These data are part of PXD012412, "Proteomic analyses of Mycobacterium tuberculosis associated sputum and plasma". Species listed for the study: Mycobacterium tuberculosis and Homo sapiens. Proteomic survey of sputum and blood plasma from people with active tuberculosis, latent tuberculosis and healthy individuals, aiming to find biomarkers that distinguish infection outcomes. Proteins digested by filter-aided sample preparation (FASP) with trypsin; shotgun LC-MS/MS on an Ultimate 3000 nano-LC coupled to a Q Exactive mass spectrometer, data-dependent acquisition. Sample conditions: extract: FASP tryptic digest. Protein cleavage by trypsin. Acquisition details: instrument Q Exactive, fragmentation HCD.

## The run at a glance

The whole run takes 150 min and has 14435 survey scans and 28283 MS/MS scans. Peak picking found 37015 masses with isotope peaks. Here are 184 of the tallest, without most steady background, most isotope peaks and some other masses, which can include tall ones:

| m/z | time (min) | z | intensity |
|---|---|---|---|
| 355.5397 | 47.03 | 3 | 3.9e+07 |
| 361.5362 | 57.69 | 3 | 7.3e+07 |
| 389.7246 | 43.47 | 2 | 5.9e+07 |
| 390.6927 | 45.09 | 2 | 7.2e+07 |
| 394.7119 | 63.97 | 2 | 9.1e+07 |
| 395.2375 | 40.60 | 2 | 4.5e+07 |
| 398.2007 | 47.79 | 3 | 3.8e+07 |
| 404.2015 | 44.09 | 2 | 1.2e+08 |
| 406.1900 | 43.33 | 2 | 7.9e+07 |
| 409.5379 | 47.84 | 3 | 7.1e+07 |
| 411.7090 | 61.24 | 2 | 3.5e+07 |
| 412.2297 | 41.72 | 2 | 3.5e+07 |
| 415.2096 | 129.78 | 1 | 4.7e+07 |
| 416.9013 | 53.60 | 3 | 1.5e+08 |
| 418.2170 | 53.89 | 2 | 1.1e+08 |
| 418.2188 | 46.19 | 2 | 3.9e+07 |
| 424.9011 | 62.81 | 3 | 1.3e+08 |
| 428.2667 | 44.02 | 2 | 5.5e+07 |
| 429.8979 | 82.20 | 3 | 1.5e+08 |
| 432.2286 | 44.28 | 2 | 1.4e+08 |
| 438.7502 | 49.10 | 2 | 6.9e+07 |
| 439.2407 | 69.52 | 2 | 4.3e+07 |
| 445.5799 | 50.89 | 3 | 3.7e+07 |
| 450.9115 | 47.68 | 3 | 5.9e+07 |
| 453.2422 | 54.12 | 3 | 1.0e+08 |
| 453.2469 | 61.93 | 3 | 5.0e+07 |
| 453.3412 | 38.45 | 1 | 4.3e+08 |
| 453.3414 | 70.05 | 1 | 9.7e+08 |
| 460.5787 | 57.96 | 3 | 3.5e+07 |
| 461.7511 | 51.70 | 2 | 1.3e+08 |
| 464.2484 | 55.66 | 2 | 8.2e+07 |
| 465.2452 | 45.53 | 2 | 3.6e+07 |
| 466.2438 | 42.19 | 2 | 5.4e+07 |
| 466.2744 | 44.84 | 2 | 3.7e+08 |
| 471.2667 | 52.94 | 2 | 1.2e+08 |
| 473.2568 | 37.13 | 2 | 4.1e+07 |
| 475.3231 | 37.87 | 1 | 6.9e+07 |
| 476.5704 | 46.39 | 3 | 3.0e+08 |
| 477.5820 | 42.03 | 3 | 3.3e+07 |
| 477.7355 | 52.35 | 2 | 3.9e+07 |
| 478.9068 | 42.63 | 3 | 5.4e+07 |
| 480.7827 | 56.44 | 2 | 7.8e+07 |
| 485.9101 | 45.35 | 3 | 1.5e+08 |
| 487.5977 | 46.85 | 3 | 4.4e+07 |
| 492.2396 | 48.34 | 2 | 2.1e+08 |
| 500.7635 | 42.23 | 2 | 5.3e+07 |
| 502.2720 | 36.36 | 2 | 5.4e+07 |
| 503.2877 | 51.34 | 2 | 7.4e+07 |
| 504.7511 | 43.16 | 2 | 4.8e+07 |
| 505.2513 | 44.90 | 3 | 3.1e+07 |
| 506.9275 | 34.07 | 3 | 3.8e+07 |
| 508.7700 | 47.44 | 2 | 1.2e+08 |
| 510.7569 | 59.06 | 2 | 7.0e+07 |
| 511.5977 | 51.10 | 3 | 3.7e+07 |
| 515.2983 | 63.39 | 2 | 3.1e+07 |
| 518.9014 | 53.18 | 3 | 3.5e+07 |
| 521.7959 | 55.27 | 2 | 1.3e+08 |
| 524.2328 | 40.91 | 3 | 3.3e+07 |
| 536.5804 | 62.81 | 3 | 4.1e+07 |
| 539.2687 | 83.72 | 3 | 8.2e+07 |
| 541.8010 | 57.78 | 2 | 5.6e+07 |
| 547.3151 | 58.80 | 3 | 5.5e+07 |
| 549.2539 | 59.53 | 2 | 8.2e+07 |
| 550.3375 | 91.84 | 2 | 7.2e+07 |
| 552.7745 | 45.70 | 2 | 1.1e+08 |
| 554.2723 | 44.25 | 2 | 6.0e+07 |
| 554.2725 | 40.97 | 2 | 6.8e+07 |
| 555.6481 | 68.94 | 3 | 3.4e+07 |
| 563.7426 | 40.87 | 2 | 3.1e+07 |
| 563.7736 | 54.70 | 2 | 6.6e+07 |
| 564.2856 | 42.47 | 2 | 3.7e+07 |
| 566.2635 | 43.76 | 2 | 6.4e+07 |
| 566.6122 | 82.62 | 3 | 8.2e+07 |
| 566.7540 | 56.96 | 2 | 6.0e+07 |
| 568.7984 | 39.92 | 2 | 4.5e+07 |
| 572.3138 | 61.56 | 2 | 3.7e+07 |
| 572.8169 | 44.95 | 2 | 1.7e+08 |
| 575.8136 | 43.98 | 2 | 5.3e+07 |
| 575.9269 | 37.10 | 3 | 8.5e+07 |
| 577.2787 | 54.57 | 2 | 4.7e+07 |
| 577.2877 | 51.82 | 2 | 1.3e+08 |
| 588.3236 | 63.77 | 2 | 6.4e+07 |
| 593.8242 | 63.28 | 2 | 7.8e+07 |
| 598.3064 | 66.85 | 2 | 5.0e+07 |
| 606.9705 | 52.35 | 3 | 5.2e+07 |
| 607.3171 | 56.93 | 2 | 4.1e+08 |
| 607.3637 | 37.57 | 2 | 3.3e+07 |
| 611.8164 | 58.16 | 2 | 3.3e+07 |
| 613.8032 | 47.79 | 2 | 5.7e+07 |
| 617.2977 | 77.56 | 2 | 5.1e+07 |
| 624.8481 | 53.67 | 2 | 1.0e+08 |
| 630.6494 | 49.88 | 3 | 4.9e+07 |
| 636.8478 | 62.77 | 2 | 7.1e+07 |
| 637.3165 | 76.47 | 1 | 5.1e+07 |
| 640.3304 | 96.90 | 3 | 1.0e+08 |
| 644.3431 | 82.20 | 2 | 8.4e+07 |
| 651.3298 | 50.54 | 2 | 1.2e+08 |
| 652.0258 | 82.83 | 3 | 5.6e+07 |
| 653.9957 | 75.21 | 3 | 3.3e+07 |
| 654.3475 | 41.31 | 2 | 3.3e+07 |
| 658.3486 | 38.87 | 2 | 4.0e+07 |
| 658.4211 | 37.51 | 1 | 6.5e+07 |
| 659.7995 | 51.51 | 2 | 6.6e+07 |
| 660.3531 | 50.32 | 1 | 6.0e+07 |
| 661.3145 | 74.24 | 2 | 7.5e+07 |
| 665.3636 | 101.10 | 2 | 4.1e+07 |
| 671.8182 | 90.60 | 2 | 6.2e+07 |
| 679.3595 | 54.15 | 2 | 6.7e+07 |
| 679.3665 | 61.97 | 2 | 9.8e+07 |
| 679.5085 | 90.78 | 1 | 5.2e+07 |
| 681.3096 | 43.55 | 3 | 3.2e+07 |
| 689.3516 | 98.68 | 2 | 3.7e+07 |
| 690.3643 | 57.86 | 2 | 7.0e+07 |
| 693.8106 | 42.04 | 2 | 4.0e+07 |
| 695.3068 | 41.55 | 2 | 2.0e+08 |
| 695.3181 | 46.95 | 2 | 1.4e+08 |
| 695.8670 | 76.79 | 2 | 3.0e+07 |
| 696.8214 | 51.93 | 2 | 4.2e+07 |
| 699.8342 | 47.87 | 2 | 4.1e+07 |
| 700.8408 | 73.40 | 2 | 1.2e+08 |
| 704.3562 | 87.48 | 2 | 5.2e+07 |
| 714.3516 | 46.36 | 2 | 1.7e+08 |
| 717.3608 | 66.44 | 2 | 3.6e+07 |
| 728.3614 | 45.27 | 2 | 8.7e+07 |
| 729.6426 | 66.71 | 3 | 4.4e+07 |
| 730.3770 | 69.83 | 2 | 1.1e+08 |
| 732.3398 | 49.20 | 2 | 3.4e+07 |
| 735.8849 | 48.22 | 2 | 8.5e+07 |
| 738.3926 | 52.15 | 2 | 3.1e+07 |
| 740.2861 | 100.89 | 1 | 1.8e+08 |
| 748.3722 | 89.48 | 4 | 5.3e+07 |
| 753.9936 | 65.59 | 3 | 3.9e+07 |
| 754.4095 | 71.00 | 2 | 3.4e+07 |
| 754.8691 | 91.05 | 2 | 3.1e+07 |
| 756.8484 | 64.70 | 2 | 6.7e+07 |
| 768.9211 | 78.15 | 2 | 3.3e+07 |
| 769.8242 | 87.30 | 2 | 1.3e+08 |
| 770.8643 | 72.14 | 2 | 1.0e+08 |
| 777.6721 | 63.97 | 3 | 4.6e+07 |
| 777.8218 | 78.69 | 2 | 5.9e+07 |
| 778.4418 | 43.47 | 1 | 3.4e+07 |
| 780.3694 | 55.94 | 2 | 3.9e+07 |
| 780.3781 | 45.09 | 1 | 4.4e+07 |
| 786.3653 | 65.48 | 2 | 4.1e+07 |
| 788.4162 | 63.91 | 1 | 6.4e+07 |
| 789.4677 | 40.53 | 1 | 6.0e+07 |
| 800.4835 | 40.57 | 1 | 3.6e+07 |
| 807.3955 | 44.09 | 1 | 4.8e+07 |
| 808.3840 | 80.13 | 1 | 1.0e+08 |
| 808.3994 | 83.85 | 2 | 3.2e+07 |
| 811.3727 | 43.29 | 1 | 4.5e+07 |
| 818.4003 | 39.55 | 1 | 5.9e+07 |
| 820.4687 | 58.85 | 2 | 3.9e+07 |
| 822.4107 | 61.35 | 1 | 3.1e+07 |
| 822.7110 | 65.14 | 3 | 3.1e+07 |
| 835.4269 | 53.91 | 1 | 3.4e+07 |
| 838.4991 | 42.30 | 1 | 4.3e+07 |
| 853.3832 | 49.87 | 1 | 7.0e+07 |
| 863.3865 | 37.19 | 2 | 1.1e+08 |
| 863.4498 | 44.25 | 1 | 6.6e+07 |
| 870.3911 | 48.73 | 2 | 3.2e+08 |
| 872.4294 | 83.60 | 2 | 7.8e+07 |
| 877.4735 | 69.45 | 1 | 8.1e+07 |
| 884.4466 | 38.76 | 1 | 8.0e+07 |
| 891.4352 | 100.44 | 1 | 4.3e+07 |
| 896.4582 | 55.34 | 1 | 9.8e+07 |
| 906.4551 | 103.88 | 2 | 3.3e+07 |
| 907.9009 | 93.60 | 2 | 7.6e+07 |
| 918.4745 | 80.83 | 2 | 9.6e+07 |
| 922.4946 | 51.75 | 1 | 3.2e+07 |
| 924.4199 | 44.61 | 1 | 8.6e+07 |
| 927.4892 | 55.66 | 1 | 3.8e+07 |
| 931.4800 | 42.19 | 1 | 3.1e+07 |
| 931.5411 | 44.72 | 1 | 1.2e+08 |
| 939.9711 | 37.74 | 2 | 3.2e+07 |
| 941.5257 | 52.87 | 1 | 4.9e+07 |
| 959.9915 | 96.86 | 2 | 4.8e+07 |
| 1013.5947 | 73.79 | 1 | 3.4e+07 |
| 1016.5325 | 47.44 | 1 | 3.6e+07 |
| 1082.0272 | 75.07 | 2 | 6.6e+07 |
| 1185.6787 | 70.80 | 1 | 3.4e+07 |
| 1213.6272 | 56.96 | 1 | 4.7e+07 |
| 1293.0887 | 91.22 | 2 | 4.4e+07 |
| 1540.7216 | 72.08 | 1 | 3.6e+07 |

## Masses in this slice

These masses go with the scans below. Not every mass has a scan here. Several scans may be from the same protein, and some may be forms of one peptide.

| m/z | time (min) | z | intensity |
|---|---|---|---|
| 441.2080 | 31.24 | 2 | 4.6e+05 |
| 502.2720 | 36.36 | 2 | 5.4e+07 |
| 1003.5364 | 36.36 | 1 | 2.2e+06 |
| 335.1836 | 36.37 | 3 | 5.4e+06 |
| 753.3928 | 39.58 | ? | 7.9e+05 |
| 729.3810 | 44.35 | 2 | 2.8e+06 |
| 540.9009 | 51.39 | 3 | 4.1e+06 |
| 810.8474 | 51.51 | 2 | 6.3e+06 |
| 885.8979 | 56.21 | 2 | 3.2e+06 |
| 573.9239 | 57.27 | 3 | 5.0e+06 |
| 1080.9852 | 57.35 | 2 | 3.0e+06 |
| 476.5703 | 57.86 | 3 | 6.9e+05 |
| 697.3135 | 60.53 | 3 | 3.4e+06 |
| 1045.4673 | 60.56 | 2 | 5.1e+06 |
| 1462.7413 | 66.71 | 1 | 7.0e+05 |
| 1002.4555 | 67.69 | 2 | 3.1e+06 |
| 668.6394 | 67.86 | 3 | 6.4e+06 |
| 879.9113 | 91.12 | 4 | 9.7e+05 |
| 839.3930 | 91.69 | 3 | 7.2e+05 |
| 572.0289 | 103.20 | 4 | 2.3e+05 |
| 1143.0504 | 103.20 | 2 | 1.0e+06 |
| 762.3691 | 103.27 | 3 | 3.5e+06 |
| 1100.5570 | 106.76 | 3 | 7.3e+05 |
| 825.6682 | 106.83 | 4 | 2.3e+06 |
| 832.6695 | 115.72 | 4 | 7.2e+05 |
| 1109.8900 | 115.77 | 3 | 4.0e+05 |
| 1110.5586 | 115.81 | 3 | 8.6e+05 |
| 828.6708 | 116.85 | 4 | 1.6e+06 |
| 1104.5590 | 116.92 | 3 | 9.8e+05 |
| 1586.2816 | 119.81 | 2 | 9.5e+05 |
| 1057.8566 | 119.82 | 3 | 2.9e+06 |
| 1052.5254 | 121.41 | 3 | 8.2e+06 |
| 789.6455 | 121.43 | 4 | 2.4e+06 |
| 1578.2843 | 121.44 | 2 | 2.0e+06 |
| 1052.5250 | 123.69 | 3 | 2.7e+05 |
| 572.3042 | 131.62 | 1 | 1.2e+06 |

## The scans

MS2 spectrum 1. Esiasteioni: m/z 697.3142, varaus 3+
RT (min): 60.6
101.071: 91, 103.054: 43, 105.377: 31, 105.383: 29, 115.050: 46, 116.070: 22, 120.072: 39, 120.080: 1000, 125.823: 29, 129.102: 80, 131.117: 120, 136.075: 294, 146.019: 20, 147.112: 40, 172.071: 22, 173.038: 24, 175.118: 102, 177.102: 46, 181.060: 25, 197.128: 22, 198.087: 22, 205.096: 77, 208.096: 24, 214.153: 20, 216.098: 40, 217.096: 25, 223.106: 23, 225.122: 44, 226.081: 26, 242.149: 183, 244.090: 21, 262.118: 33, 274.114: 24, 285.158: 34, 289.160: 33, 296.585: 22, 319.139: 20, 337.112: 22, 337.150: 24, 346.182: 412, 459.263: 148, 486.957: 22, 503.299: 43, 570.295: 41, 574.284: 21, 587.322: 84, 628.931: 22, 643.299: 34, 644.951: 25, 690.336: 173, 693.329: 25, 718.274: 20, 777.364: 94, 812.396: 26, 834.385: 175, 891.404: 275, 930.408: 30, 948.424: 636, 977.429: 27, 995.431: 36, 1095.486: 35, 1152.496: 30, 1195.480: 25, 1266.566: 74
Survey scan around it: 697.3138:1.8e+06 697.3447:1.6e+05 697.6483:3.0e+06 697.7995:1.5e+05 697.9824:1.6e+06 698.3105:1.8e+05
First choice: LQSSSASYGGGFGGGSCQLGGGR - 0.99
Protein: Keratin, type I cytoskeletal 13 (KRT13, P13646) (or a close relative), a common contaminant
Interpreted peaks: 175.118: y1 +R | 289.160: y3 +GG | 346.182: y4 +G | 459.263: y5 +L | 587.322: y6 +Q | 690.336: y7 +C | 777.364: y8 +S | 834.385: y9 +G | 891.404: y10 +G | 948.424: y11 +G | 1095.486: y12 +F | 1266.566: y15 +GGG | 242.149: b2 +LQ | 574.284: b6 | 995.431: b11 | 570.295: y6-NH3 | 930.408: y11-H2O | 225.122: b2-NH3 | 643.299: b7-H2O | 977.429: b11-H2O | 214.153: a2 | 115.050: internal GG | 172.071: internal GGG | 177.102: internal GF-CO | 198.087: internal QS-H2O | 205.096: internal GF | 216.098: internal QS | 262.118: internal GGF | 319.139: internal GGGF | 101.071: imm Q | 120.080: imm F | 136.075: imm Y

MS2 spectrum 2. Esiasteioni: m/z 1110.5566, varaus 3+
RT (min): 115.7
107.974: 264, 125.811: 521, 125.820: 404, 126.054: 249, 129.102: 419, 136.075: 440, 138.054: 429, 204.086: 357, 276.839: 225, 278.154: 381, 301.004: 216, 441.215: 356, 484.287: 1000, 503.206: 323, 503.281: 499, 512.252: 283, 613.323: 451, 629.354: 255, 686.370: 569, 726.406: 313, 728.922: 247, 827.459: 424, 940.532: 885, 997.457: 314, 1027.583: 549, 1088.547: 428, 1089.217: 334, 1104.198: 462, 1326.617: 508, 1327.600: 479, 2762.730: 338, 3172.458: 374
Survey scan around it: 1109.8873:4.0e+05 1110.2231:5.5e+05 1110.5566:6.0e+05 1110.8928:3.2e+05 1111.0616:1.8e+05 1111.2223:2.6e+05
First choice: RVLDELTLSKTDLEM(+15.99)QIESLNEELAYMK picked at isotope +2 - 0.90
Protein: Keratin, type I cytoskeletal 13 (KRT13, P13646) (or a close relative), a common contaminant
Interpreted peaks: 278.154: y2 +MK | 441.215: y3 +Y | 512.252: y4 +A | 997.457: y8 | 1326.617: y11 +ESL | 484.287: b4 | 613.323: b5 +E | 726.406: b6 +L | 827.459: b7 +T | 940.532: b8 +L | 1027.583: b9 +S | 686.370: b12 2+ +KTD | 129.102: y1-H2O | 1104.198: precursor-NH3 3+ | 136.075: imm Y

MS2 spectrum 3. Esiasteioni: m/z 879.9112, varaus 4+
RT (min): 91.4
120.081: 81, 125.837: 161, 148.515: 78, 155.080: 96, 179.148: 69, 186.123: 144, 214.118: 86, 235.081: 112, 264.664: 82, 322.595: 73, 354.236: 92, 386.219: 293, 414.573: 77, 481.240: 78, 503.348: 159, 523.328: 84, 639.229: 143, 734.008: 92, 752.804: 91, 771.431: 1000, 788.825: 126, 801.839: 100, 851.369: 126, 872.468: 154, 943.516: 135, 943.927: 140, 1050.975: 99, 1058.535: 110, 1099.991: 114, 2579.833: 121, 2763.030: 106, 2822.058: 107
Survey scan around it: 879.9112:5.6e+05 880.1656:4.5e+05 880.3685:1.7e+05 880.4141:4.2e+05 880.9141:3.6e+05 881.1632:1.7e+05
First choice: NHEEEMKEFSNQVVGQVNVEMDATPGIDLTR - 0.90
Protein: Keratin, type I cytoskeletal 13 (KRT13, P13646) (or a close relative), a common contaminant
Interpreted peaks: 771.431: y7 | 386.219: y7 2+ | 872.468: y8 +T | 943.516: y9 +A | 1058.535: y10 +D | 639.229: b5 | 801.839: b13 2+ | 851.369: b14 2+ +V | 943.927: b16 2+ +GQ | 1099.991: b19 2+ +VNV | 186.123: y3-H2O 2+ | 235.081: b2-NH3 | 155.080: internal PG | 214.118: internal VN | 120.081: imm F

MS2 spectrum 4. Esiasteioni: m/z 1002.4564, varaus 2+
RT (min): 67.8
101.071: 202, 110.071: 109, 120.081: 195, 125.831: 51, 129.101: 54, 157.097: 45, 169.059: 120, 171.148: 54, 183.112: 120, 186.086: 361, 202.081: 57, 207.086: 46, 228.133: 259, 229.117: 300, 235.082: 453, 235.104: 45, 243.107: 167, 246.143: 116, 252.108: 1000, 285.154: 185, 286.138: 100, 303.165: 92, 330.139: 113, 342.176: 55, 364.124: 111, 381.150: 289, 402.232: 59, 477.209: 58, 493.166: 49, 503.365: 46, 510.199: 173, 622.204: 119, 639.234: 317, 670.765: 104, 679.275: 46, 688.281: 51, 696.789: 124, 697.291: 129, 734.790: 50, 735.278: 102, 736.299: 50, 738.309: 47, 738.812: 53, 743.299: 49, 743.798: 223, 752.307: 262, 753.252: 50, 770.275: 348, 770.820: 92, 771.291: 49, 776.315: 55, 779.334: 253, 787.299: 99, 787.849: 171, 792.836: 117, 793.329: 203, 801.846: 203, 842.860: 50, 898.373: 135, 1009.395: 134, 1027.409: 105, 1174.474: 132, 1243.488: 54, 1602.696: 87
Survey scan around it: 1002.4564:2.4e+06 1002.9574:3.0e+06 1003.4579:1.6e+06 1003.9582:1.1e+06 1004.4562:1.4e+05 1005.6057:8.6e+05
First choice: NHEEEMKEFSNQVVGQV - 0.99
Protein: Keratin, type I cytoskeletal 13 (KRT13, P13646) (or a close relative), a common contaminant
Interpreted peaks: 246.143: y2 +QV | 303.165: y3 +G | 402.232: y4 +V | 252.108: b2 +NH | 381.150: b3 +E | 510.199: b4 +E | 639.234: b5 +E | 770.275: b6 +M | 898.373: b7 +K | 1027.409: b8 +E | 1174.474: b9 +F | 688.281: b11 2+ +SN | 752.307: b12 2+ +Q | 1602.696: b13 +V | 801.846: b13 2+ | 228.133: y2-H2O | 229.117: y2-NH3 | 285.154: y3-H2O | 286.138: y3-NH3 | 235.082: b2-NH3 | 364.124: b3-NH3 | 493.166: b4-NH3 | 622.204: b5-NH3 | 753.252: b6-NH3 | 1009.395: b8-H2O | 1243.488: b10-H2O | 679.275: b11-H2O 2+ | 743.299: b12-H2O 2+ | 743.798: b12-NH3 2+ | 792.836: b13-H2O 2+ | 793.329: b13-NH3 2+ | 842.860: b14-NH3 2+ | 129.101: internal VG-CO | 157.097: internal VG | 186.086: internal GQ | 202.081: internal SN | 243.107: internal NQ | 330.139: internal SNQ | 342.176: internal NQV | 477.209: internal FSNQ | 101.071: imm Q | 110.071: imm H | 120.081: imm F

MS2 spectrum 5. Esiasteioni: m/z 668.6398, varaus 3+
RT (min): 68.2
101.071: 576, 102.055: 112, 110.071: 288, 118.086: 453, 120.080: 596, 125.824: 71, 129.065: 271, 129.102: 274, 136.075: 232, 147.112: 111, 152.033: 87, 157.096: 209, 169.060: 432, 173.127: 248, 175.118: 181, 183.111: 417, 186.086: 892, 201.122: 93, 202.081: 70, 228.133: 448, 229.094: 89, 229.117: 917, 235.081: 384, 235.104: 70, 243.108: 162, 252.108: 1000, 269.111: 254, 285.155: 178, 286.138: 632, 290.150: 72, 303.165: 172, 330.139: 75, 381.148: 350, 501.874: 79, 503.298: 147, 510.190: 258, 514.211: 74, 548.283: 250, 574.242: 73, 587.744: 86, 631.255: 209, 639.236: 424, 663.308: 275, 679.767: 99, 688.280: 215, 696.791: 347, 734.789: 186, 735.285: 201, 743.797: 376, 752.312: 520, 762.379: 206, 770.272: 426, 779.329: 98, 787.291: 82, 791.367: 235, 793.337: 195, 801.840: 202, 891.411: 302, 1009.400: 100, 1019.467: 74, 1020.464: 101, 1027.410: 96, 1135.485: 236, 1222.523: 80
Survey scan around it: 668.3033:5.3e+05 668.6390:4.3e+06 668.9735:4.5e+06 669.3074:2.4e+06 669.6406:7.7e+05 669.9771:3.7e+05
Same neutral mass as scan 4, at another charge and at about the same time. The peaks in common include scan 4's b4, b5, b6, b8, b11 2+, b12 2+, b13 2+ and y3.
First choice: NHEEEMKEFSNQVVGQV - 0.99
Protein: Keratin, type I cytoskeletal 13 (KRT13, P13646) (or a close relative), a common contaminant
Interpreted peaks: 118.086: y1 +V | 303.165: y3 +GQ | 252.108: b2 +NH | 381.148: b3 +E | 510.190: b4 +E | 639.236: b5 +E | 770.272: b6 +M | 1027.410: b8 +KE | 514.211: b8 2+ | 587.744: b9 2+ +F | 631.255: b10 2+ +S | 688.280: b11 2+ +N | 752.312: b12 2+ +Q | 801.840: b13 2+ +V | 228.133: y2-H2O | 229.117: y2-NH3 | 285.155: y3-H2O | 286.138: y3-NH3 | 235.081: b2-NH3 | 1009.400: b8-H2O | 679.767: b11-NH3 2+ | 743.797: b12-NH3 2+ | 793.337: b13-NH3 2+ | 129.102: internal VG-CO | 157.096: internal VG | 186.086: internal GQ | 202.081: internal SN | 243.108: internal NQ | 330.139: internal SNQ | 101.071: imm Q | 102.055: imm E | 110.071: imm H | 120.080: imm F

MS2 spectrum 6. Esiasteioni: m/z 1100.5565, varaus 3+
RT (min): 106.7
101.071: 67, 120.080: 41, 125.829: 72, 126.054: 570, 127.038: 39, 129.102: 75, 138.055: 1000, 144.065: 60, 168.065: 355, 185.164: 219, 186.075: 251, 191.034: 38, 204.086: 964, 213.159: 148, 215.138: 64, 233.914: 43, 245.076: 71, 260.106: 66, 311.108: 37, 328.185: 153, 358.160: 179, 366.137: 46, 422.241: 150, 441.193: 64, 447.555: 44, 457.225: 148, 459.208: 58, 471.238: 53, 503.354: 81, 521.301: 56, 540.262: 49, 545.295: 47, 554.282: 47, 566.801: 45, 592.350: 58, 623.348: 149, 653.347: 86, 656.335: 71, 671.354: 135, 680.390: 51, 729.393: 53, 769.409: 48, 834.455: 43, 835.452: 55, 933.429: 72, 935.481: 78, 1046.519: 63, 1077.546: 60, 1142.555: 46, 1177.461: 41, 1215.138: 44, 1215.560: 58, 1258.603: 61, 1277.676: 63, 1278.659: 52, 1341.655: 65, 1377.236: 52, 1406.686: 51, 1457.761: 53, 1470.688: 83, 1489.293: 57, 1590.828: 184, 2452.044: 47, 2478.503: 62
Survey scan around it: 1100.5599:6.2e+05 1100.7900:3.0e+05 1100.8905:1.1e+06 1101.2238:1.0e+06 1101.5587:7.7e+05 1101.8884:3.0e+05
First choice: VLDELTLSKTDLEMQIESLNEELAYM(+15.99)KK - 0.90
Protein: Keratin, type I cytoskeletal 13 (KRT13, P13646) (or a close relative), a common contaminant
Interpreted peaks: 422.241: y3 +M(+15.99)KK | 656.335: y5 +AY | 769.409: y6 +L | 1341.655: y11 | 1470.688: y12 +E | 1258.603: y21 2+ | 213.159: b2 +VL | 328.185: b3 +D | 457.225: b4 +E | 671.354: b6 +LT | 1457.761: b13 | 729.393: b13 2+ | 129.102: y1-H2O | 521.301: y4-CH4SO | 1077.546: y9-CH4SO | 653.347: b6-H2O | 185.164: a2 | 101.071: imm Q

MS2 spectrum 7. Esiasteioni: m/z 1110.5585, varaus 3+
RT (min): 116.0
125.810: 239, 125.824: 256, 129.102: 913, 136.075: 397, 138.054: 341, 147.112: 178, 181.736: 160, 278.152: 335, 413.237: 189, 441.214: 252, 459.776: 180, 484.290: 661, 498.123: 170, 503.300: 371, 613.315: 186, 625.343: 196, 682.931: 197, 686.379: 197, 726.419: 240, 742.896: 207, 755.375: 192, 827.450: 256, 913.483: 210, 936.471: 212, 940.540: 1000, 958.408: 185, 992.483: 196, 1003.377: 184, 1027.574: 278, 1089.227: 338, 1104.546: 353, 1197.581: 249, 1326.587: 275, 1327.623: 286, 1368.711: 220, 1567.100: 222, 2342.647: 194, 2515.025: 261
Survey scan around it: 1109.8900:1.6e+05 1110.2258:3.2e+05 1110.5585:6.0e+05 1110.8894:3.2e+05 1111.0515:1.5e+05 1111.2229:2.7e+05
First choice: RVLDELTLSKTDLEM(+15.99)QIESLNEELAYMK picked at isotope +2 - 0.90
Protein: Keratin, type I cytoskeletal 13 (KRT13, P13646) (or a close relative), a common contaminant
Interpreted peaks: 147.112: y1 +K | 278.152: y2 +M | 441.214: y3 +Y | 625.343: y5 +LA | 1197.581: y10 | 484.290: b4 | 726.419: b6 +EL | 827.450: b7 +T | 940.540: b8 +L | 1027.574: b9 +S | 686.379: b12 2+ +KTD | 129.102: y1-H2O | 936.471: b16-NH3 2+ | 136.075: imm Y

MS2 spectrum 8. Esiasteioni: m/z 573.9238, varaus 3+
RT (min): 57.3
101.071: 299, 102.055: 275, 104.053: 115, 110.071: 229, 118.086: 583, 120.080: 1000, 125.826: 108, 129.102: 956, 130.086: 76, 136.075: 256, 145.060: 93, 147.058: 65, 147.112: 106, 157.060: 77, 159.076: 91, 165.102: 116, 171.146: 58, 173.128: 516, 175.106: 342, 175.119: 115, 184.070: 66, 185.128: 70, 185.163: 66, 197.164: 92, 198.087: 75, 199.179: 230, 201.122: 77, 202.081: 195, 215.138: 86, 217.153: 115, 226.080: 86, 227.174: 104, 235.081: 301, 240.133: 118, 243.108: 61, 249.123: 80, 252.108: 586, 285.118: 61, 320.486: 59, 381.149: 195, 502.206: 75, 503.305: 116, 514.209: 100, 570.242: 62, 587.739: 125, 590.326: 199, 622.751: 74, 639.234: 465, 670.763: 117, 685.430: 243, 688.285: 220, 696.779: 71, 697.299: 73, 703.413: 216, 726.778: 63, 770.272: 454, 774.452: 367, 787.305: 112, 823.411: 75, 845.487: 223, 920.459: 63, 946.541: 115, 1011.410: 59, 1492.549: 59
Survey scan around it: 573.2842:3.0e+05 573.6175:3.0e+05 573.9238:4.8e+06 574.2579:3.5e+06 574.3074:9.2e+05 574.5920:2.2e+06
Relative to scan 5, this peptide measures about 284.15 Da lighter. Recurring here: that scan's b2, b3, b5, b6, b8 2+, b9 2+, b11 2+ and y1.
First choice: NHEEEMKEFSNQVV - 0.99
Protein: Keratin, type I cytoskeletal 13 (KRT13, P13646) (or a close relative), a common contaminant
Interpreted peaks: 118.086: y1 +V | 217.153: y2 +V | 252.108: b2 +NH | 381.149: b3 +E | 639.234: b5 +EE | 770.272: b6 +M | 514.209: b8 2+ +KE | 587.739: b9 2+ +F | 688.285: b11 2+ +SN | 235.081: b2-NH3 | 622.751: b10-NH3 2+ | 101.071: imm Q | 102.055: imm E | 104.053: imm M | 110.071: imm H | 120.080: imm F

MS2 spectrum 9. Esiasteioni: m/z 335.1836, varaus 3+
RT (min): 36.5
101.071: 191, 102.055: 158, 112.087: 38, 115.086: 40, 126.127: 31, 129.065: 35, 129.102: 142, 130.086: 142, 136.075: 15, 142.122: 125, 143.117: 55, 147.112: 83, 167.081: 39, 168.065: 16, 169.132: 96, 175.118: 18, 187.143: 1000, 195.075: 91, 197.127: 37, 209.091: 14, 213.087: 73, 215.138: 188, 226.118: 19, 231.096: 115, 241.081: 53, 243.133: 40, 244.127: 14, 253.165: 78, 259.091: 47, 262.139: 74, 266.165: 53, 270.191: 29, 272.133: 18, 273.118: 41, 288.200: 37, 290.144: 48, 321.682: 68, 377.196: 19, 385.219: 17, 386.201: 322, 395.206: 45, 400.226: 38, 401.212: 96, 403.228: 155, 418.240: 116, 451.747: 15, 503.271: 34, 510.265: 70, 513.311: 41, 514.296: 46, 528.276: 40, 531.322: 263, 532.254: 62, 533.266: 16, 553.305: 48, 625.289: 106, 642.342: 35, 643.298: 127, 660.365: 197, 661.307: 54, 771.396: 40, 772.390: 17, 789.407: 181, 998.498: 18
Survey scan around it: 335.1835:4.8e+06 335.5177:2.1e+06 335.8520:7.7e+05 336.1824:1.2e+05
First choice: TIEELRDK - 0.99
Protein: Keratin, type I cytoskeletal 13 (KRT13, P13646) (or a close relative), a common contaminant
Interpreted peaks: 147.112: y1 +K | 262.139: y2 +D | 418.240: y3 +R | 531.322: y4 +L | 266.165: y4 2+ | 660.365: y5 +E | 789.407: y6 +E | 395.206: y6 2+ | 451.747: y7 2+ +I | 215.138: b2 +TI | 129.102: y1-H2O | 130.086: y1-NH3 | 244.127: y2-H2O | 400.226: y3-H2O | 401.212: y3-NH3 | 513.311: y4-H2O | 514.296: y4-NH3 | 321.682: y5-H2O 2+ | 771.396: y6-H2O | 386.201: y6-H2O 2+ | 197.127: b2-H2O | 187.143: a2 | 231.096: internal EE-CO | 241.081: internal EE-H2O | 243.133: internal IE | 259.091: internal EE | 270.191: internal LR | 272.133: internal RD | 385.219: internal LRD | 528.276: internal EELR | 102.055: imm E | 112.087: imm R-NH3

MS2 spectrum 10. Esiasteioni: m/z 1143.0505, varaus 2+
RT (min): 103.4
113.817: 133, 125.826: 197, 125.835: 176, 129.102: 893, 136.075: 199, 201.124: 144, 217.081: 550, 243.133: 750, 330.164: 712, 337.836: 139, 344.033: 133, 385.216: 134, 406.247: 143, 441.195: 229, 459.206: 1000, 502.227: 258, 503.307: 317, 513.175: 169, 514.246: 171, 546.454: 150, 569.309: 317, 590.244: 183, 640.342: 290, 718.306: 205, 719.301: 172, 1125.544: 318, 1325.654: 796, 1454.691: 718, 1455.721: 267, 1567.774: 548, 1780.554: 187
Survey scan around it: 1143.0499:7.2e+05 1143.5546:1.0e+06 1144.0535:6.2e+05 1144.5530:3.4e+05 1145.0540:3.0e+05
First choice: TDLEMQIESLNEELAYMKK - 0.99
Protein: Keratin, type I cytoskeletal 13 (KRT13, P13646) (or a close relative), a common contaminant
Interpreted peaks: 406.247: y3 +MKK | 569.309: y4 +Y | 640.342: y5 +A | 1125.544: y9 | 1325.654: y11 +SL | 1454.691: y12 +E | 1567.774: y13 +I | 217.081: b2 +TD | 330.164: b3 +L | 459.206: b4 +E | 590.244: b5 +M | 718.306: b6 +Q | 129.102: y1-H2O | 441.195: b4-H2O | 201.124: internal SL | 243.133: internal LE | 502.227: internal LEMQ | 136.075: imm Y

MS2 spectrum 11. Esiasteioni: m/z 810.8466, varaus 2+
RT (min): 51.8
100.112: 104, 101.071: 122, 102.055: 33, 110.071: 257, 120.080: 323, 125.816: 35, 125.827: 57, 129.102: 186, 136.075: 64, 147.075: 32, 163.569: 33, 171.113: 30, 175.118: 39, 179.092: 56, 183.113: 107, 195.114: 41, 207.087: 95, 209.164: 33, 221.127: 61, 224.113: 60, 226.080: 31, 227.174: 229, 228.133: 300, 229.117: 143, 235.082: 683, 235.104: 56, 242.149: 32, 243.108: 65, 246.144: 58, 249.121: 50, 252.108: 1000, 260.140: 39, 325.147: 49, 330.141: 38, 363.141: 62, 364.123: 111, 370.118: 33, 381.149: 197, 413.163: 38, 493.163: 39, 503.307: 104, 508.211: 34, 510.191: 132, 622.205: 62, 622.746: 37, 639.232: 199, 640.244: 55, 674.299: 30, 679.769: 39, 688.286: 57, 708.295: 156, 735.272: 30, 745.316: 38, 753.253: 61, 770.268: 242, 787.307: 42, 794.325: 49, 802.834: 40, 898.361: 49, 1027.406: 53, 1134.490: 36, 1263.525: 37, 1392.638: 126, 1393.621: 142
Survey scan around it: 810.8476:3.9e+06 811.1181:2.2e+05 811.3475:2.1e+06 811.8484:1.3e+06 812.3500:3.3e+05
Relative to scan 8, the neutral mass is about 99.07 Da lighter. The peaks in common include that scan's b2, b3, b5, b6 and b11 2+.
First choice: NHEEEMKEFSNQV - 0.99
Protein: Keratin, type I cytoskeletal 13 (KRT13, P13646) (or a close relative), a common contaminant
Interpreted peaks: 246.144: y2 +QV | 252.108: b2 +NH | 381.149: b3 +E | 510.191: b4 +E | 639.232: b5 +E | 770.268: b6 +M | 898.361: b7 +K | 1027.406: b8 +E | 688.286: b11 2+ +FSN | 228.133: y2-H2O | 229.117: y2-NH3 | 745.316: y12-NH3 2+ | 235.082: b2-NH3 | 363.141: b3-H2O | 364.123: b3-NH3 | 493.163: b4-NH3 | 622.205: b5-NH3 | 753.253: b6-NH3 | 622.746: b10-NH3 2+ | 679.769: b11-NH3 2+ | 224.113: a2 | 235.104: internal FS | 243.108: internal NQ | 260.140: internal MK | 330.141: internal SNQ | 101.071: imm Q | 102.055: imm E | 110.071: imm H | 120.080: imm F

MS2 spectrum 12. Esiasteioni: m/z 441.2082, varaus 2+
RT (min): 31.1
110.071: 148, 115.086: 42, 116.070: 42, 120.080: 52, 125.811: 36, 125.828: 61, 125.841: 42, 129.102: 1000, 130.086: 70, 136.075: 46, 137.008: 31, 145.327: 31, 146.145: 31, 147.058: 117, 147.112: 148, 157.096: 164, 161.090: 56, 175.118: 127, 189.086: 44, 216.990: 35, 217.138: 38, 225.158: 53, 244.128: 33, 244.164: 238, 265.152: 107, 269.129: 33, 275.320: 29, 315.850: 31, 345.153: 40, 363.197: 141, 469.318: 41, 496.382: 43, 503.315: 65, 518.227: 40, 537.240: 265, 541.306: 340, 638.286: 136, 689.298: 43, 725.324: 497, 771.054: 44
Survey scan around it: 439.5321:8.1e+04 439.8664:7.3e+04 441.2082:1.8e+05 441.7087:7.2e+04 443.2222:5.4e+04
First choice: GVSTC(+71.04)STR - 0.90
Protein: Keratin, type I cytoskeletal 13 (KRT13, P13646) (or a close relative), a common contaminant
Interpreted peaks: 175.118: y1 +R | 363.197: y3 +ST | 537.240: y4 +C(+71.04) | 269.129: y4 2+ | 638.286: y5 +T | 725.324: y6 +S | 157.096: b2 +GV | 244.128: b3 +S | 689.298: b7-H2O | 129.102: a2 | 161.090: internal ST-CO | 189.086: internal ST

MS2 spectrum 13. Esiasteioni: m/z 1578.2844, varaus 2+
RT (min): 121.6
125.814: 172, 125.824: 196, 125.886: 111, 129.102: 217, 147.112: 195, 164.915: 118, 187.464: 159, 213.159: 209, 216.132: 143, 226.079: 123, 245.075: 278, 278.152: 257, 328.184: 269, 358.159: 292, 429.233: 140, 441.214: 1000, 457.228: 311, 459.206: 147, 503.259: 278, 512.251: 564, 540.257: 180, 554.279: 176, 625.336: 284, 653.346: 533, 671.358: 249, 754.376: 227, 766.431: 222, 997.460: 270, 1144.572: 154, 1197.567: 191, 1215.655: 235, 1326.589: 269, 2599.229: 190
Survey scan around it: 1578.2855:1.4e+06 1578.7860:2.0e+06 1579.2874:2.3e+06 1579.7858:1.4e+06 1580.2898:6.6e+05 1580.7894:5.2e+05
Relative to scan 6, the neutral mass is about 144.09 Da lighter. Recurring here: scan 6's b2, b3, b4 and b6. Shifted by that mass: that scan's y3 to 278.152 (y2 here), y5 to 512.251 (y4 here), y11 to 1197.567 (y10 here).
First choice: VLDELTLSKTDLEMQIESLNEELAYMK - 0.99
Protein: Keratin, type I cytoskeletal 13 (KRT13, P13646) (or a close relative), a common contaminant
Interpreted peaks: 147.112: y1 +K | 278.152: y2 +M | 441.214: y3 +Y | 512.251: y4 +A | 625.336: y5 +L | 754.376: y6 +E | 997.460: y8 +NE | 1197.567: y10 +SL | 213.159: b2 +VL | 328.184: b3 +D | 457.228: b4 +E | 671.358: b6 +LT | 129.102: y1-H2O | 653.346: b6-H2O | 766.431: b7-H2O | 429.233: a4 | 216.132: internal SK | 245.075: internal DE | 358.159: internal LDE | 459.206: internal DELT

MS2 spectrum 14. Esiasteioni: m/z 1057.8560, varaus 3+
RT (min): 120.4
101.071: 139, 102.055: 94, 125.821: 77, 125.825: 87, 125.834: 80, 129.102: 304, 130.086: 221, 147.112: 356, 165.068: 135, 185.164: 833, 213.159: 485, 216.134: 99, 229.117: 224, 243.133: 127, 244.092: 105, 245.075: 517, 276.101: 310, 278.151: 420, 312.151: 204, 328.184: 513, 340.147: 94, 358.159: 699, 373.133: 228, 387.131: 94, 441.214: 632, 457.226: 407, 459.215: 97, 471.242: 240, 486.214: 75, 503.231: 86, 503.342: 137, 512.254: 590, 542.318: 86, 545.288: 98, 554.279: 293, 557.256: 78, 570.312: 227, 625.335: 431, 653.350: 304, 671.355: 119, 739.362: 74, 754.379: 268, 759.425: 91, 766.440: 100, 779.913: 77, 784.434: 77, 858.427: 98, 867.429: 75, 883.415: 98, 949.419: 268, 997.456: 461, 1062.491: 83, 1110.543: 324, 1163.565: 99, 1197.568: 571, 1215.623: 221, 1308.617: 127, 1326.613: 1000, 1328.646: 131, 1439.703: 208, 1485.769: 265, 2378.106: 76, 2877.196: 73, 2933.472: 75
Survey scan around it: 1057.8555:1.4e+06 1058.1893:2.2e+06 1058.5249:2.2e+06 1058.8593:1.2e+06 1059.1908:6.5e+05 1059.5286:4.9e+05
Relative to scan 13, this peptide measures about 15.99 Da heavier. Shared peaks include that scan's y1, y2, y3, y4, y5, y6, y8 and y10.
First choice: VLDELTLSKTDLEM(+15.99)QIESLNEELAYMK - 0.99
Protein: Keratin, type I cytoskeletal 13 (KRT13, P13646) (or a close relative), a common contaminant
Interpreted peaks: 147.112: y1 +K | 278.151: y2 +M | 441.214: y3 +Y | 512.254: y4 +A | 625.335: y5 +L | 754.379: y6 +E | 883.415: y7 +E | 997.456: y8 +N | 1110.543: y9 +L | 1197.568: y10 +S | 1326.613: y11 +E | 1439.703: y12 +I | 213.159: b2 +VL | 328.184: b3 +D | 457.226: b4 +E | 570.312: b5 +L | 671.355: b6 +T | 784.434: b7 +L | 1215.623: b11 | 129.102: y1-H2O | 130.086: y1-NH3 | 1308.617: y11-H2O | 653.350: b6-H2O | 766.440: b7-H2O | 858.427: b15-NH3 2+ | 185.164: a2 | 542.318: a5 | 216.134: internal SK | 229.117: internal LD | 243.133: internal EL | 244.092: internal NE | 245.075: internal DE | 276.101: internal M(+15.99)Q | 340.147: internal LDE-H2O | 358.159: internal LDE | 373.133: internal NEE | 471.242: internal LDEL | 486.214: internal LNEE | 101.071: imm Q | 102.055: imm E

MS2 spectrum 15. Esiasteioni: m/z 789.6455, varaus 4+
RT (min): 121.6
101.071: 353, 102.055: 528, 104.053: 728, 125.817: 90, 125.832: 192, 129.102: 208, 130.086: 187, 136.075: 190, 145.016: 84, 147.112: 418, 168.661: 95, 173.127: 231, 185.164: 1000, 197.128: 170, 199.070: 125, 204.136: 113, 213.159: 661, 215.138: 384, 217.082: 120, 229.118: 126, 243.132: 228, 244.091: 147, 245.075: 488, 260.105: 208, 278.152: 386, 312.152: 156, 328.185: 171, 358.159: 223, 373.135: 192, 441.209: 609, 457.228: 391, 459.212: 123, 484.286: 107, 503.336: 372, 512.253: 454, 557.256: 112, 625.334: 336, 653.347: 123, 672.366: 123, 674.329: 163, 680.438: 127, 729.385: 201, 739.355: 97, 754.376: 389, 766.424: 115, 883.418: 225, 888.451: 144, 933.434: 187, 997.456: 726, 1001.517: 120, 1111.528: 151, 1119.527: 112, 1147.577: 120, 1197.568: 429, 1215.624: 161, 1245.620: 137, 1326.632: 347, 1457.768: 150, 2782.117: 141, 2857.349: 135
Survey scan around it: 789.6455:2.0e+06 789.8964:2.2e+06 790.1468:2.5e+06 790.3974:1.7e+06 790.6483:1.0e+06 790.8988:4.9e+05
Same neutral mass as scan 13, at another charge and at about the same time. Recurring here: scan 13's y1, y2, y3, y4, y5, y6, y8 and y10.
First choice: VLDELTLSKTDLEMQIESLNEELAYMK - 0.99
Protein: Keratin, type I cytoskeletal 13 (KRT13, P13646) (or a close relative), a common contaminant
Interpreted peaks: 147.112: y1 +K | 278.152: y2 +M | 441.209: y3 +Y | 512.253: y4 +A | 625.334: y5 +L | 754.376: y6 +E | 883.418: y7 +E | 997.456: y8 +N | 1197.568: y10 +SL | 1326.632: y11 +E | 213.159: b2 +VL | 328.185: b3 +D | 457.228: b4 +E | 1215.624: b11 | 1457.768: b13 +LE | 729.385: b13 2+ | 129.102: y1-H2O | 130.086: y1-NH3 | 653.347: b6-H2O | 766.424: b7-H2O | 185.164: a2 | 197.128: internal LT-H2O | 199.070: internal TD-H2O | 215.138: internal LT | 217.082: internal TD | 229.118: internal LD | 243.132: internal EL | 244.091: internal NE | 245.075: internal DE | 260.105: internal MQ | 358.159: internal LDE | 373.135: internal NEE | 101.071: imm Q | 102.055: imm E | 104.053: imm M | 136.075: imm Y

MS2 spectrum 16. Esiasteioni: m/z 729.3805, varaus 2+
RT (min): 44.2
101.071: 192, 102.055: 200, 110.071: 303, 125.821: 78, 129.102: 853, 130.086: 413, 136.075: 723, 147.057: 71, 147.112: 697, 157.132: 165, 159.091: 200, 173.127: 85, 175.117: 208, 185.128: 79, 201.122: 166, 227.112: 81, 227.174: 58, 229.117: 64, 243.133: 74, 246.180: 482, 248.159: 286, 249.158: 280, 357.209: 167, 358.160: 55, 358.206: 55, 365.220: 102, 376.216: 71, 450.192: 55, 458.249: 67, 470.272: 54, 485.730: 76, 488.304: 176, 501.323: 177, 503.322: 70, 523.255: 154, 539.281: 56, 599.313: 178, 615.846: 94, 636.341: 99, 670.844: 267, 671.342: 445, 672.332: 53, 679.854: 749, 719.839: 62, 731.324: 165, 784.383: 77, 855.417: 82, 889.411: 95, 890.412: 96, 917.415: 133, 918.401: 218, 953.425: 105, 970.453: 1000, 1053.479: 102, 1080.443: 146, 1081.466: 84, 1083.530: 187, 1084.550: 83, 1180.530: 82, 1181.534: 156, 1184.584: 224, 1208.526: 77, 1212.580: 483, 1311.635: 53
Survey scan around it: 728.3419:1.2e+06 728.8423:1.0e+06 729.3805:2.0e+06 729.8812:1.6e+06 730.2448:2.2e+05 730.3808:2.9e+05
First choice: RALEEANADLEVK - 0.99
Protein: Keratin, type I cytoskeletal 13 (KRT13, P13646) (or a close relative), a common contaminant
Interpreted peaks: 147.112: y1 +K | 246.180: y2 +V | 488.304: y4 +LE | 470.272: b4 | 599.313: b5 +E | 784.383: b7 +AN | 855.417: b8 +A | 970.453: b9 +D | 485.730: b9 2+ | 1083.530: b10 +L | 1212.580: b11 +E | 1311.635: b12 +V | 129.102: y1-H2O | 130.086: y1-NH3 | 357.209: y3-H2O | 953.425: b9-NH3 | 1184.584: a11 | 358.160: internal DLE | 102.055: imm E

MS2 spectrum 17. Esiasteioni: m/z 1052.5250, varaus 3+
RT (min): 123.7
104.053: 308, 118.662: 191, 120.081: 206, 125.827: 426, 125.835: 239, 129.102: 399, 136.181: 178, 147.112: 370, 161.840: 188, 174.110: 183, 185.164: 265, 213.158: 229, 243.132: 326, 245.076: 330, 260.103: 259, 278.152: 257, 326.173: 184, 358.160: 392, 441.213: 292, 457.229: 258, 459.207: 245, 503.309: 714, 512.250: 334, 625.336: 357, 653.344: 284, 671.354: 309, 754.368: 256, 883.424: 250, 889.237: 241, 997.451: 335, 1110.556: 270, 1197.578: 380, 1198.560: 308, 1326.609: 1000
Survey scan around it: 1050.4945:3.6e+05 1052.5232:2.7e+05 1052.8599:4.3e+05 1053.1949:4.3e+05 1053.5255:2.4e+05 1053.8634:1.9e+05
The same neutral mass as scan 15, at another charge, but 2 min later. The peaks in common include that scan's y3, y4, y5, y6, y7, y8, y10 and y11.
First choice: VLDELTLSKTDLEMQIESLNEELAYMK - 0.99
Protein: Keratin, type I cytoskeletal 13 (KRT13, P13646) (or a close relative), a common contaminant
Interpreted peaks: 147.112: y1 +K | 278.152: y2 +M | 441.213: y3 +Y | 512.250: y4 +A | 625.336: y5 +L | 754.368: y6 +E | 883.424: y7 +E | 997.451: y8 +N | 1110.556: y9 +L | 1197.578: y10 +S | 1326.609: y11 +E | 213.158: b2 +VL | 457.229: b4 +DE | 671.354: b6 +LT | 129.102: y1-H2O | 653.344: b6-H2O | 185.164: a2 | 243.132: internal EL | 245.076: internal DE | 260.103: internal MQ | 358.160: internal LDE | 459.207: internal DELT | 104.053: imm M

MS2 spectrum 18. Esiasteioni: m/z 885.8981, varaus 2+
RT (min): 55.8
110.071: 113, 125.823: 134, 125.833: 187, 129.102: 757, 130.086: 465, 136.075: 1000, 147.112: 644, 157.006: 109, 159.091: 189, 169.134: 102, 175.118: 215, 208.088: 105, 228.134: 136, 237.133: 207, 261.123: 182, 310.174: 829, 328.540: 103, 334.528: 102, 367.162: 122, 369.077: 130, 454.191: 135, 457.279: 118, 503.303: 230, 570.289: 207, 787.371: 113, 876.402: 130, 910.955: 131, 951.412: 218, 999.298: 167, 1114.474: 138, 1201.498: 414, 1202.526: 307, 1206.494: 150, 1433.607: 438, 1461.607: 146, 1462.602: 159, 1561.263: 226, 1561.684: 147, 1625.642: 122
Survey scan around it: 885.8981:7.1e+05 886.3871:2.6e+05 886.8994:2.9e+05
First choice: (-17.03)-QSPASPERDYSPYYK - 0.99
Protein: Keratin, type I cytoskeletal 13 (KRT13, P13646) (or a close relative), a common contaminant
Interpreted peaks: 147.112: y1 +K | 310.174: y2 +Y | 570.289: y4 +PY | 367.162: b4 | 454.191: b5 +S | 951.412: b9 | 1114.474: b10 +Y | 1201.498: b11 +S | 1461.607: b13 +PY | 129.102: y1-H2O | 130.086: y1-NH3 | 261.123: internal PY | 136.075: imm Y | 1462.602: b13 M+1

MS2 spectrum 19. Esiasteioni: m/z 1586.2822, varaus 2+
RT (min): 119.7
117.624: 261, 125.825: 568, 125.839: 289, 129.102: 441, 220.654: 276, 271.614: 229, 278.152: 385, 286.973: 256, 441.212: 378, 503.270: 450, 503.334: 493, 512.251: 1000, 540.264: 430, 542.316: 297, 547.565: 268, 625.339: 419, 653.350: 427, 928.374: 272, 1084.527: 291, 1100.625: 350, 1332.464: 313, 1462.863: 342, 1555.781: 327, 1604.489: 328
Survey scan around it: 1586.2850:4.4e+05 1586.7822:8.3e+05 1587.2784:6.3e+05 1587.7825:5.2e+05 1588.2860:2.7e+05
Same neutral mass as scan 14, in a different charge state. Recurring here: scan 14's y2, y3, y4 and y5.
First choice: VLDELTLSKTDLEM(+15.99)QIESLNEELAYMK - 0.60
Protein: Keratin, type I cytoskeletal 13 (KRT13, P13646) (or a close relative), a common contaminant, if the peptide is right
Interpreted peaks: 278.152: y2 +MK | 441.212: y3 +Y | 512.251: y4 +A | 625.339: y5 +L | 1100.625: b10 | 129.102: y1-H2O | 653.350: b6-H2O

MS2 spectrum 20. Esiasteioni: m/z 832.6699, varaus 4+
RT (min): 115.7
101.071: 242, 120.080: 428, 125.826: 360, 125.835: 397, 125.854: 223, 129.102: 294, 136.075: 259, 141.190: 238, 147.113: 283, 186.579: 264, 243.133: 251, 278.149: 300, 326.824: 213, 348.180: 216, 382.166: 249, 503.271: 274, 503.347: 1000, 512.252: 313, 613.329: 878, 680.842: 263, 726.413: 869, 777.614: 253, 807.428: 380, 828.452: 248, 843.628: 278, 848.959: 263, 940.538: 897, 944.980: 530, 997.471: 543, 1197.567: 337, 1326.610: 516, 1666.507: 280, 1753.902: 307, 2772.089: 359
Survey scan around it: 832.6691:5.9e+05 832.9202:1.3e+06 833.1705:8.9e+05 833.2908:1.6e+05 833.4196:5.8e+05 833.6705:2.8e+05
Relative to scan 14, this peptide measures about 156.10 Da heavier. Shared peaks include that scan's y1, y2, y4, y8, y10 and y11. Shifted by that mass: scan 14's b4 to 613.329 (b5 here), b5 to 726.413 (b6 here), b7 to 940.538 (b8 here).
First choice: RVLDELTLSKTDLEM(+15.99)QIESLNEELAYMK - 0.90
Protein: Keratin, type I cytoskeletal 13 (KRT13, P13646) (or a close relative), a common contaminant
Interpreted peaks: 147.113: y1 +K | 278.149: y2 +M | 512.252: y4 +AY | 997.471: y8 | 1197.567: y10 +SL | 1326.610: y11 +E | 613.329: b5 | 726.413: b6 +L | 940.538: b8 +TL | 807.428: b14 2+ | 944.980: b16 2+ +M(+15.99)Q | 129.102: y1-H2O | 120.080: b2-NH3 2+ | 243.133: internal EL | 101.071: imm Q | 136.075: imm Y

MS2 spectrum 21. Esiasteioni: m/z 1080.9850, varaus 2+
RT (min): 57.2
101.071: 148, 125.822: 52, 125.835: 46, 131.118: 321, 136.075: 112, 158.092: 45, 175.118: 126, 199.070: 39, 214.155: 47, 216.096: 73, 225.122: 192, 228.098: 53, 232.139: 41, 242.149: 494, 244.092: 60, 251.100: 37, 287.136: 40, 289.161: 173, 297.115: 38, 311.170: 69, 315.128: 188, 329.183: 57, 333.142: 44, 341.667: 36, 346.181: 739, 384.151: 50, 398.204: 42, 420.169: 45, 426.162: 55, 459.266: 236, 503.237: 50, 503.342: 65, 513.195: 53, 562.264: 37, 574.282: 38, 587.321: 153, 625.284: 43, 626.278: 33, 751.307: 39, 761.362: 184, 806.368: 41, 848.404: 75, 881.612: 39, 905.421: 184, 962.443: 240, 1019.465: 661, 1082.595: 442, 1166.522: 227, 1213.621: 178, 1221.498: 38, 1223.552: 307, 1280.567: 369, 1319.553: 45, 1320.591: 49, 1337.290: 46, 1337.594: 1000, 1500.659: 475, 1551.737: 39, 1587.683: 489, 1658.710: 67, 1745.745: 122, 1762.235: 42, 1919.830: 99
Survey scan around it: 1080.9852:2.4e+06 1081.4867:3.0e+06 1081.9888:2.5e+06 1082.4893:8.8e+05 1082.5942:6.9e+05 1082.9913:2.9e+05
Relative to scan 1, this peptide measures about 71.03 Da heavier. Recurring here: that scan's b2, b6, y1, y3, y4, y5 and y6. Moved by the same mass: that scan's y7 to 761.362, y8 to 848.404, y9 to 905.421, y10 to 962.443, y11 to 1019.465.
First choice: LQSSSASYGGGFGGGSC(+71.04)QLGGGR - 0.90
Protein: Keratin, type I cytoskeletal 13 (KRT13, P13646) (or a close relative), a common contaminant
Interpreted peaks: 175.118: y1 +R | 232.139: y2 +G | 289.161: y3 +G | 346.181: y4 +G | 459.266: y5 +L | 587.321: y6 +Q | 761.362: y7 +C(+71.04) | 848.404: y8 +S | 905.421: y9 +G | 962.443: y10 +G | 1019.465: y11 +G | 1166.522: y12 +F | 1223.552: y13 +G | 1280.567: y14 +G | 1337.594: y15 +G | 1500.659: y16 +Y | 1587.683: y17 +S | 1658.710: y18 +A | 1745.745: y19 +S | 1919.830: y21 +SS | 242.149: b2 +LQ | 329.183: b3 +S | 503.237: b5 +SS | 574.282: b6 +A | 158.092: y1-NH3 | 225.122: b2-NH3 | 311.170: b3-H2O | 398.204: b4-H2O | 806.368: b8-H2O | 214.155: a2 | 216.096: internal QS | 251.100: internal SY | 101.071: imm Q | 136.075: imm Y

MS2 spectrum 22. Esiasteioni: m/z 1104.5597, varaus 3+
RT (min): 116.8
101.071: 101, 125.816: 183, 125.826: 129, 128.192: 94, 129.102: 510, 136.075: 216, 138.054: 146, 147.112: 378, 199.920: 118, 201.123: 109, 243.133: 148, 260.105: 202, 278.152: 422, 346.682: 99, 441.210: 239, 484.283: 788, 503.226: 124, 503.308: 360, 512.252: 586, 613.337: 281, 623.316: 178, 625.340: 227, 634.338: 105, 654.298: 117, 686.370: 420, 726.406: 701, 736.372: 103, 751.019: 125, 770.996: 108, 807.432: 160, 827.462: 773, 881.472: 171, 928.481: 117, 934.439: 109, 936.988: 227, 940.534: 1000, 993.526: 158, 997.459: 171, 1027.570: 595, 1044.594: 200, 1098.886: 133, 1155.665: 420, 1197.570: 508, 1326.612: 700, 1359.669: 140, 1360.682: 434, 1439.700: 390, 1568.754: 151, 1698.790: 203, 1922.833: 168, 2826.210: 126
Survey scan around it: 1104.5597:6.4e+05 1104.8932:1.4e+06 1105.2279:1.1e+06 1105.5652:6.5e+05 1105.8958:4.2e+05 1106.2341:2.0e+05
Against scan 20, this peptide measures about 15.99 Da lighter. Shared peaks include scan 20's b8, b14 2+, y1, y2, y4, y8, y10 and y11. Shifted by that mass, divided by the ion's charge: scan 20's b16 2+ to 936.988.
First choice: RVLDELTLSKTDLEMQIESLNEELAYMK - 0.99
Protein: Keratin, type I cytoskeletal 13 (KRT13, P13646) (or a close relative), a common contaminant
Interpreted peaks: 147.112: y1 +K | 278.152: y2 +M | 441.210: y3 +Y | 512.252: y4 +A | 625.340: y5 +L | 997.459: y8 +NEE | 1197.570: y10 +SL | 1326.612: y11 +E | 1439.700: y12 +I | 1698.790: y14 +MQ | 484.283: b4 | 613.337: b5 +E | 726.406: b6 +L | 827.462: b7 +T | 940.534: b8 +L | 1027.570: b9 +S | 1155.665: b10 +K | 686.370: b12 2+ +TD | 807.432: b14 2+ +LE | 936.988: b16 2+ +MQ | 993.526: b17 2+ +I | 129.102: y1-H2O | 736.372: y6-H2O | 928.481: b16-NH3 2+ | 1098.886: precursor-NH3 3+ | 201.123: internal LS | 243.133: internal EL | 260.105: internal MQ | 101.071: imm Q | 136.075: imm Y

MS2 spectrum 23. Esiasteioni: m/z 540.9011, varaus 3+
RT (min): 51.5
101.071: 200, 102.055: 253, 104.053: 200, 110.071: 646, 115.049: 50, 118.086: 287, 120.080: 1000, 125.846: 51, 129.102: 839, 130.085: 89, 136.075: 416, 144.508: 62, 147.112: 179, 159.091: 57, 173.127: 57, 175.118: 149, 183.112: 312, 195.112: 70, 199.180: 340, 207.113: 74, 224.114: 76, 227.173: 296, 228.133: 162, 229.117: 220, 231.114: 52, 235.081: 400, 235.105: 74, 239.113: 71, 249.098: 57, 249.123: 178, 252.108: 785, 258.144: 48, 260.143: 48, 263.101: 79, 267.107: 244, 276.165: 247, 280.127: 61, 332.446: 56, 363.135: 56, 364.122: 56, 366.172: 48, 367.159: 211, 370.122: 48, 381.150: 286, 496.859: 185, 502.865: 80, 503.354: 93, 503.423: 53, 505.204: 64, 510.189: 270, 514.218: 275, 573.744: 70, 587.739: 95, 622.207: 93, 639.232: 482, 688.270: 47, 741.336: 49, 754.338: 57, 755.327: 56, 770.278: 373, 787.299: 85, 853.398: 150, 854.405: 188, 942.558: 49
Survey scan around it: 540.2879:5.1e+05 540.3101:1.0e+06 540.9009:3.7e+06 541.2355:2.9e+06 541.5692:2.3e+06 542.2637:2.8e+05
Same neutral mass as scan 11, in a different charge state and at about the same time. Recurring here: that scan's b2, b3, b4, b5, b6 and b11 2+.
First choice: NHEEEMKEFSNQV - 0.99
Protein: Keratin, type I cytoskeletal 13 (KRT13, P13646) (or a close relative), a common contaminant
Interpreted peaks: 118.086: y1 +V | 252.108: b2 +NH | 381.150: b3 +E | 510.189: b4 +E | 639.232: b5 +E | 770.278: b6 +M | 514.218: b8 2+ +KE | 587.739: b9 2+ +F | 688.270: b11 2+ +SN | 228.133: y2-H2O | 229.117: y2-NH3 | 235.081: b2-NH3 | 363.135: b3-H2O | 364.122: b3-NH3 | 622.207: b5-NH3 | 505.204: b8-H2O 2+ | 224.114: a2 | 207.113: internal FS-CO | 235.105: internal FS | 239.113: internal HE-CO | 249.098: internal HE-H2O | 258.144: internal KE | 260.143: internal MK | 267.107: internal HE | 101.071: imm Q | 102.055: imm E | 104.053: imm M | 110.071: imm H | 120.080: imm F

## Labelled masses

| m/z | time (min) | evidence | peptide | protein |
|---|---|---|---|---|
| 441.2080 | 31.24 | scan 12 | GVSTC(+71.04)STR | KRT13 (or a close relative), a contaminant |
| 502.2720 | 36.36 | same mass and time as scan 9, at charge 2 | TIEELRDK | KRT13 (or a close relative), a contaminant |
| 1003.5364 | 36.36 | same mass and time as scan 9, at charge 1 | TIEELRDK | KRT13 (or a close relative), a contaminant |
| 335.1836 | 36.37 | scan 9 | TIEELRDK | KRT13 (or a close relative), a contaminant |
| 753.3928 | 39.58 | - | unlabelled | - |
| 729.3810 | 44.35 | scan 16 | RALEEANADLEVK | KRT13 (or a close relative), a contaminant |
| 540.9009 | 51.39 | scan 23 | NHEEEMKEFSNQV | KRT13 (or a close relative), a contaminant |
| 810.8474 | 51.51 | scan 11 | NHEEEMKEFSNQV | KRT13 (or a close relative), a contaminant |
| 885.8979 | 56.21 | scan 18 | (-17.03)-QSPASPERDYSPYYK | KRT13 (or a close relative), a contaminant |
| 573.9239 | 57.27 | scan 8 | NHEEEMKEFSNQVV | KRT13 (or a close relative), a contaminant |
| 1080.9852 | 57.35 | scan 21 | LQSSSASYGGGFGGGSC(+71.04)QLGGGR | KRT13 (or a close relative), a contaminant |
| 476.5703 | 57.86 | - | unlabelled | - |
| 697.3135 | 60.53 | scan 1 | LQSSSASYGGGFGGGSCQLGGGR | KRT13 (or a close relative), a contaminant |
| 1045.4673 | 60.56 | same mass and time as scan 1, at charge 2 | LQSSSASYGGGFGGGSCQLGGGR | KRT13 (or a close relative), a contaminant |
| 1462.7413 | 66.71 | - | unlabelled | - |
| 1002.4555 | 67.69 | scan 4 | NHEEEMKEFSNQVVGQV | KRT13 (or a close relative), a contaminant |
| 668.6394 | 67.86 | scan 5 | NHEEEMKEFSNQVVGQV | KRT13 (or a close relative), a contaminant |
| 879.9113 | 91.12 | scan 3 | NHEEEMKEFSNQVVGQVNVEMDATPGIDLTR | KRT13 (or a close relative), a contaminant |
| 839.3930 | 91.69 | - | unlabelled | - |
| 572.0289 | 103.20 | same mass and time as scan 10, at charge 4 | TDLEMQIESLNEELAYMKK | KRT13 (or a close relative), a contaminant |
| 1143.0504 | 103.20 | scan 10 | TDLEMQIESLNEELAYMKK | KRT13 (or a close relative), a contaminant |
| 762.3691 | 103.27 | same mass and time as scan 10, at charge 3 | TDLEMQIESLNEELAYMKK | KRT13 (or a close relative), a contaminant |
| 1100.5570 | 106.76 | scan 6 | VLDELTLSKTDLEMQIESLNEELAYM(+15.99)KK | KRT13 (or a close relative), a contaminant |
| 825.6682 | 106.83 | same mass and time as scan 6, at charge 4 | VLDELTLSKTDLEMQIESLNEELAYM(+15.99)KK | KRT13 (or a close relative), a contaminant |
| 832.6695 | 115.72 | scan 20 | RVLDELTLSKTDLEM(+15.99)QIESLNEELAYMK | KRT13 (or a close relative), a contaminant |
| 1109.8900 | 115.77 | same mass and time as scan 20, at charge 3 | RVLDELTLSKTDLEM(+15.99)QIESLNEELAYMK | KRT13 (or a close relative), a contaminant |
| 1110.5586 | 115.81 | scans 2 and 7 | RVLDELTLSKTDLEM(+15.99)QIESLNEELAYMK picked at isotope +2 | KRT13 (or a close relative), a contaminant |
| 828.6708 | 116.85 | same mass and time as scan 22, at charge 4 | RVLDELTLSKTDLEMQIESLNEELAYMK | KRT13 (or a close relative), a contaminant |
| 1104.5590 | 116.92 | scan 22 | RVLDELTLSKTDLEMQIESLNEELAYMK | KRT13 (or a close relative), a contaminant |
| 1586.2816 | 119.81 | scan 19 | VLDELTLSKTDLEM(+15.99)QIESLNEELAYMK (uncertain) | KRT13 (or a close relative), a contaminant, if the peptide is right |
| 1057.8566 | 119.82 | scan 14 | VLDELTLSKTDLEM(+15.99)QIESLNEELAYMK | KRT13 (or a close relative), a contaminant |
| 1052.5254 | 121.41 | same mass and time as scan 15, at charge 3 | VLDELTLSKTDLEMQIESLNEELAYMK | KRT13 (or a close relative), a contaminant |
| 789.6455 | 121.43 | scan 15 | VLDELTLSKTDLEMQIESLNEELAYMK | KRT13 (or a close relative), a contaminant |
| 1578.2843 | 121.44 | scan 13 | VLDELTLSKTDLEMQIESLNEELAYMK | KRT13 (or a close relative), a contaminant |
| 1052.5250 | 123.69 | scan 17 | VLDELTLSKTDLEMQIESLNEELAYMK | KRT13 (or a close relative), a contaminant |
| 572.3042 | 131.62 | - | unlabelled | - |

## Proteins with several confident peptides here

- Scans 1, 2, 3, 4, 5, 6, 7, 8, 9, 10, 11, 12, 13, 14, 15, 16, 17, 18, 20, 21, 22 and 23: 13 peptides of Keratin, type I cytoskeletal 13 (KRT13, P13646), a common contaminant. These scans cover residues 5-35, 123-135, 143-165 and 213-272 of its 458 residues. 3 of the peptides could also come from a close relative. Scan 19 may belong here too.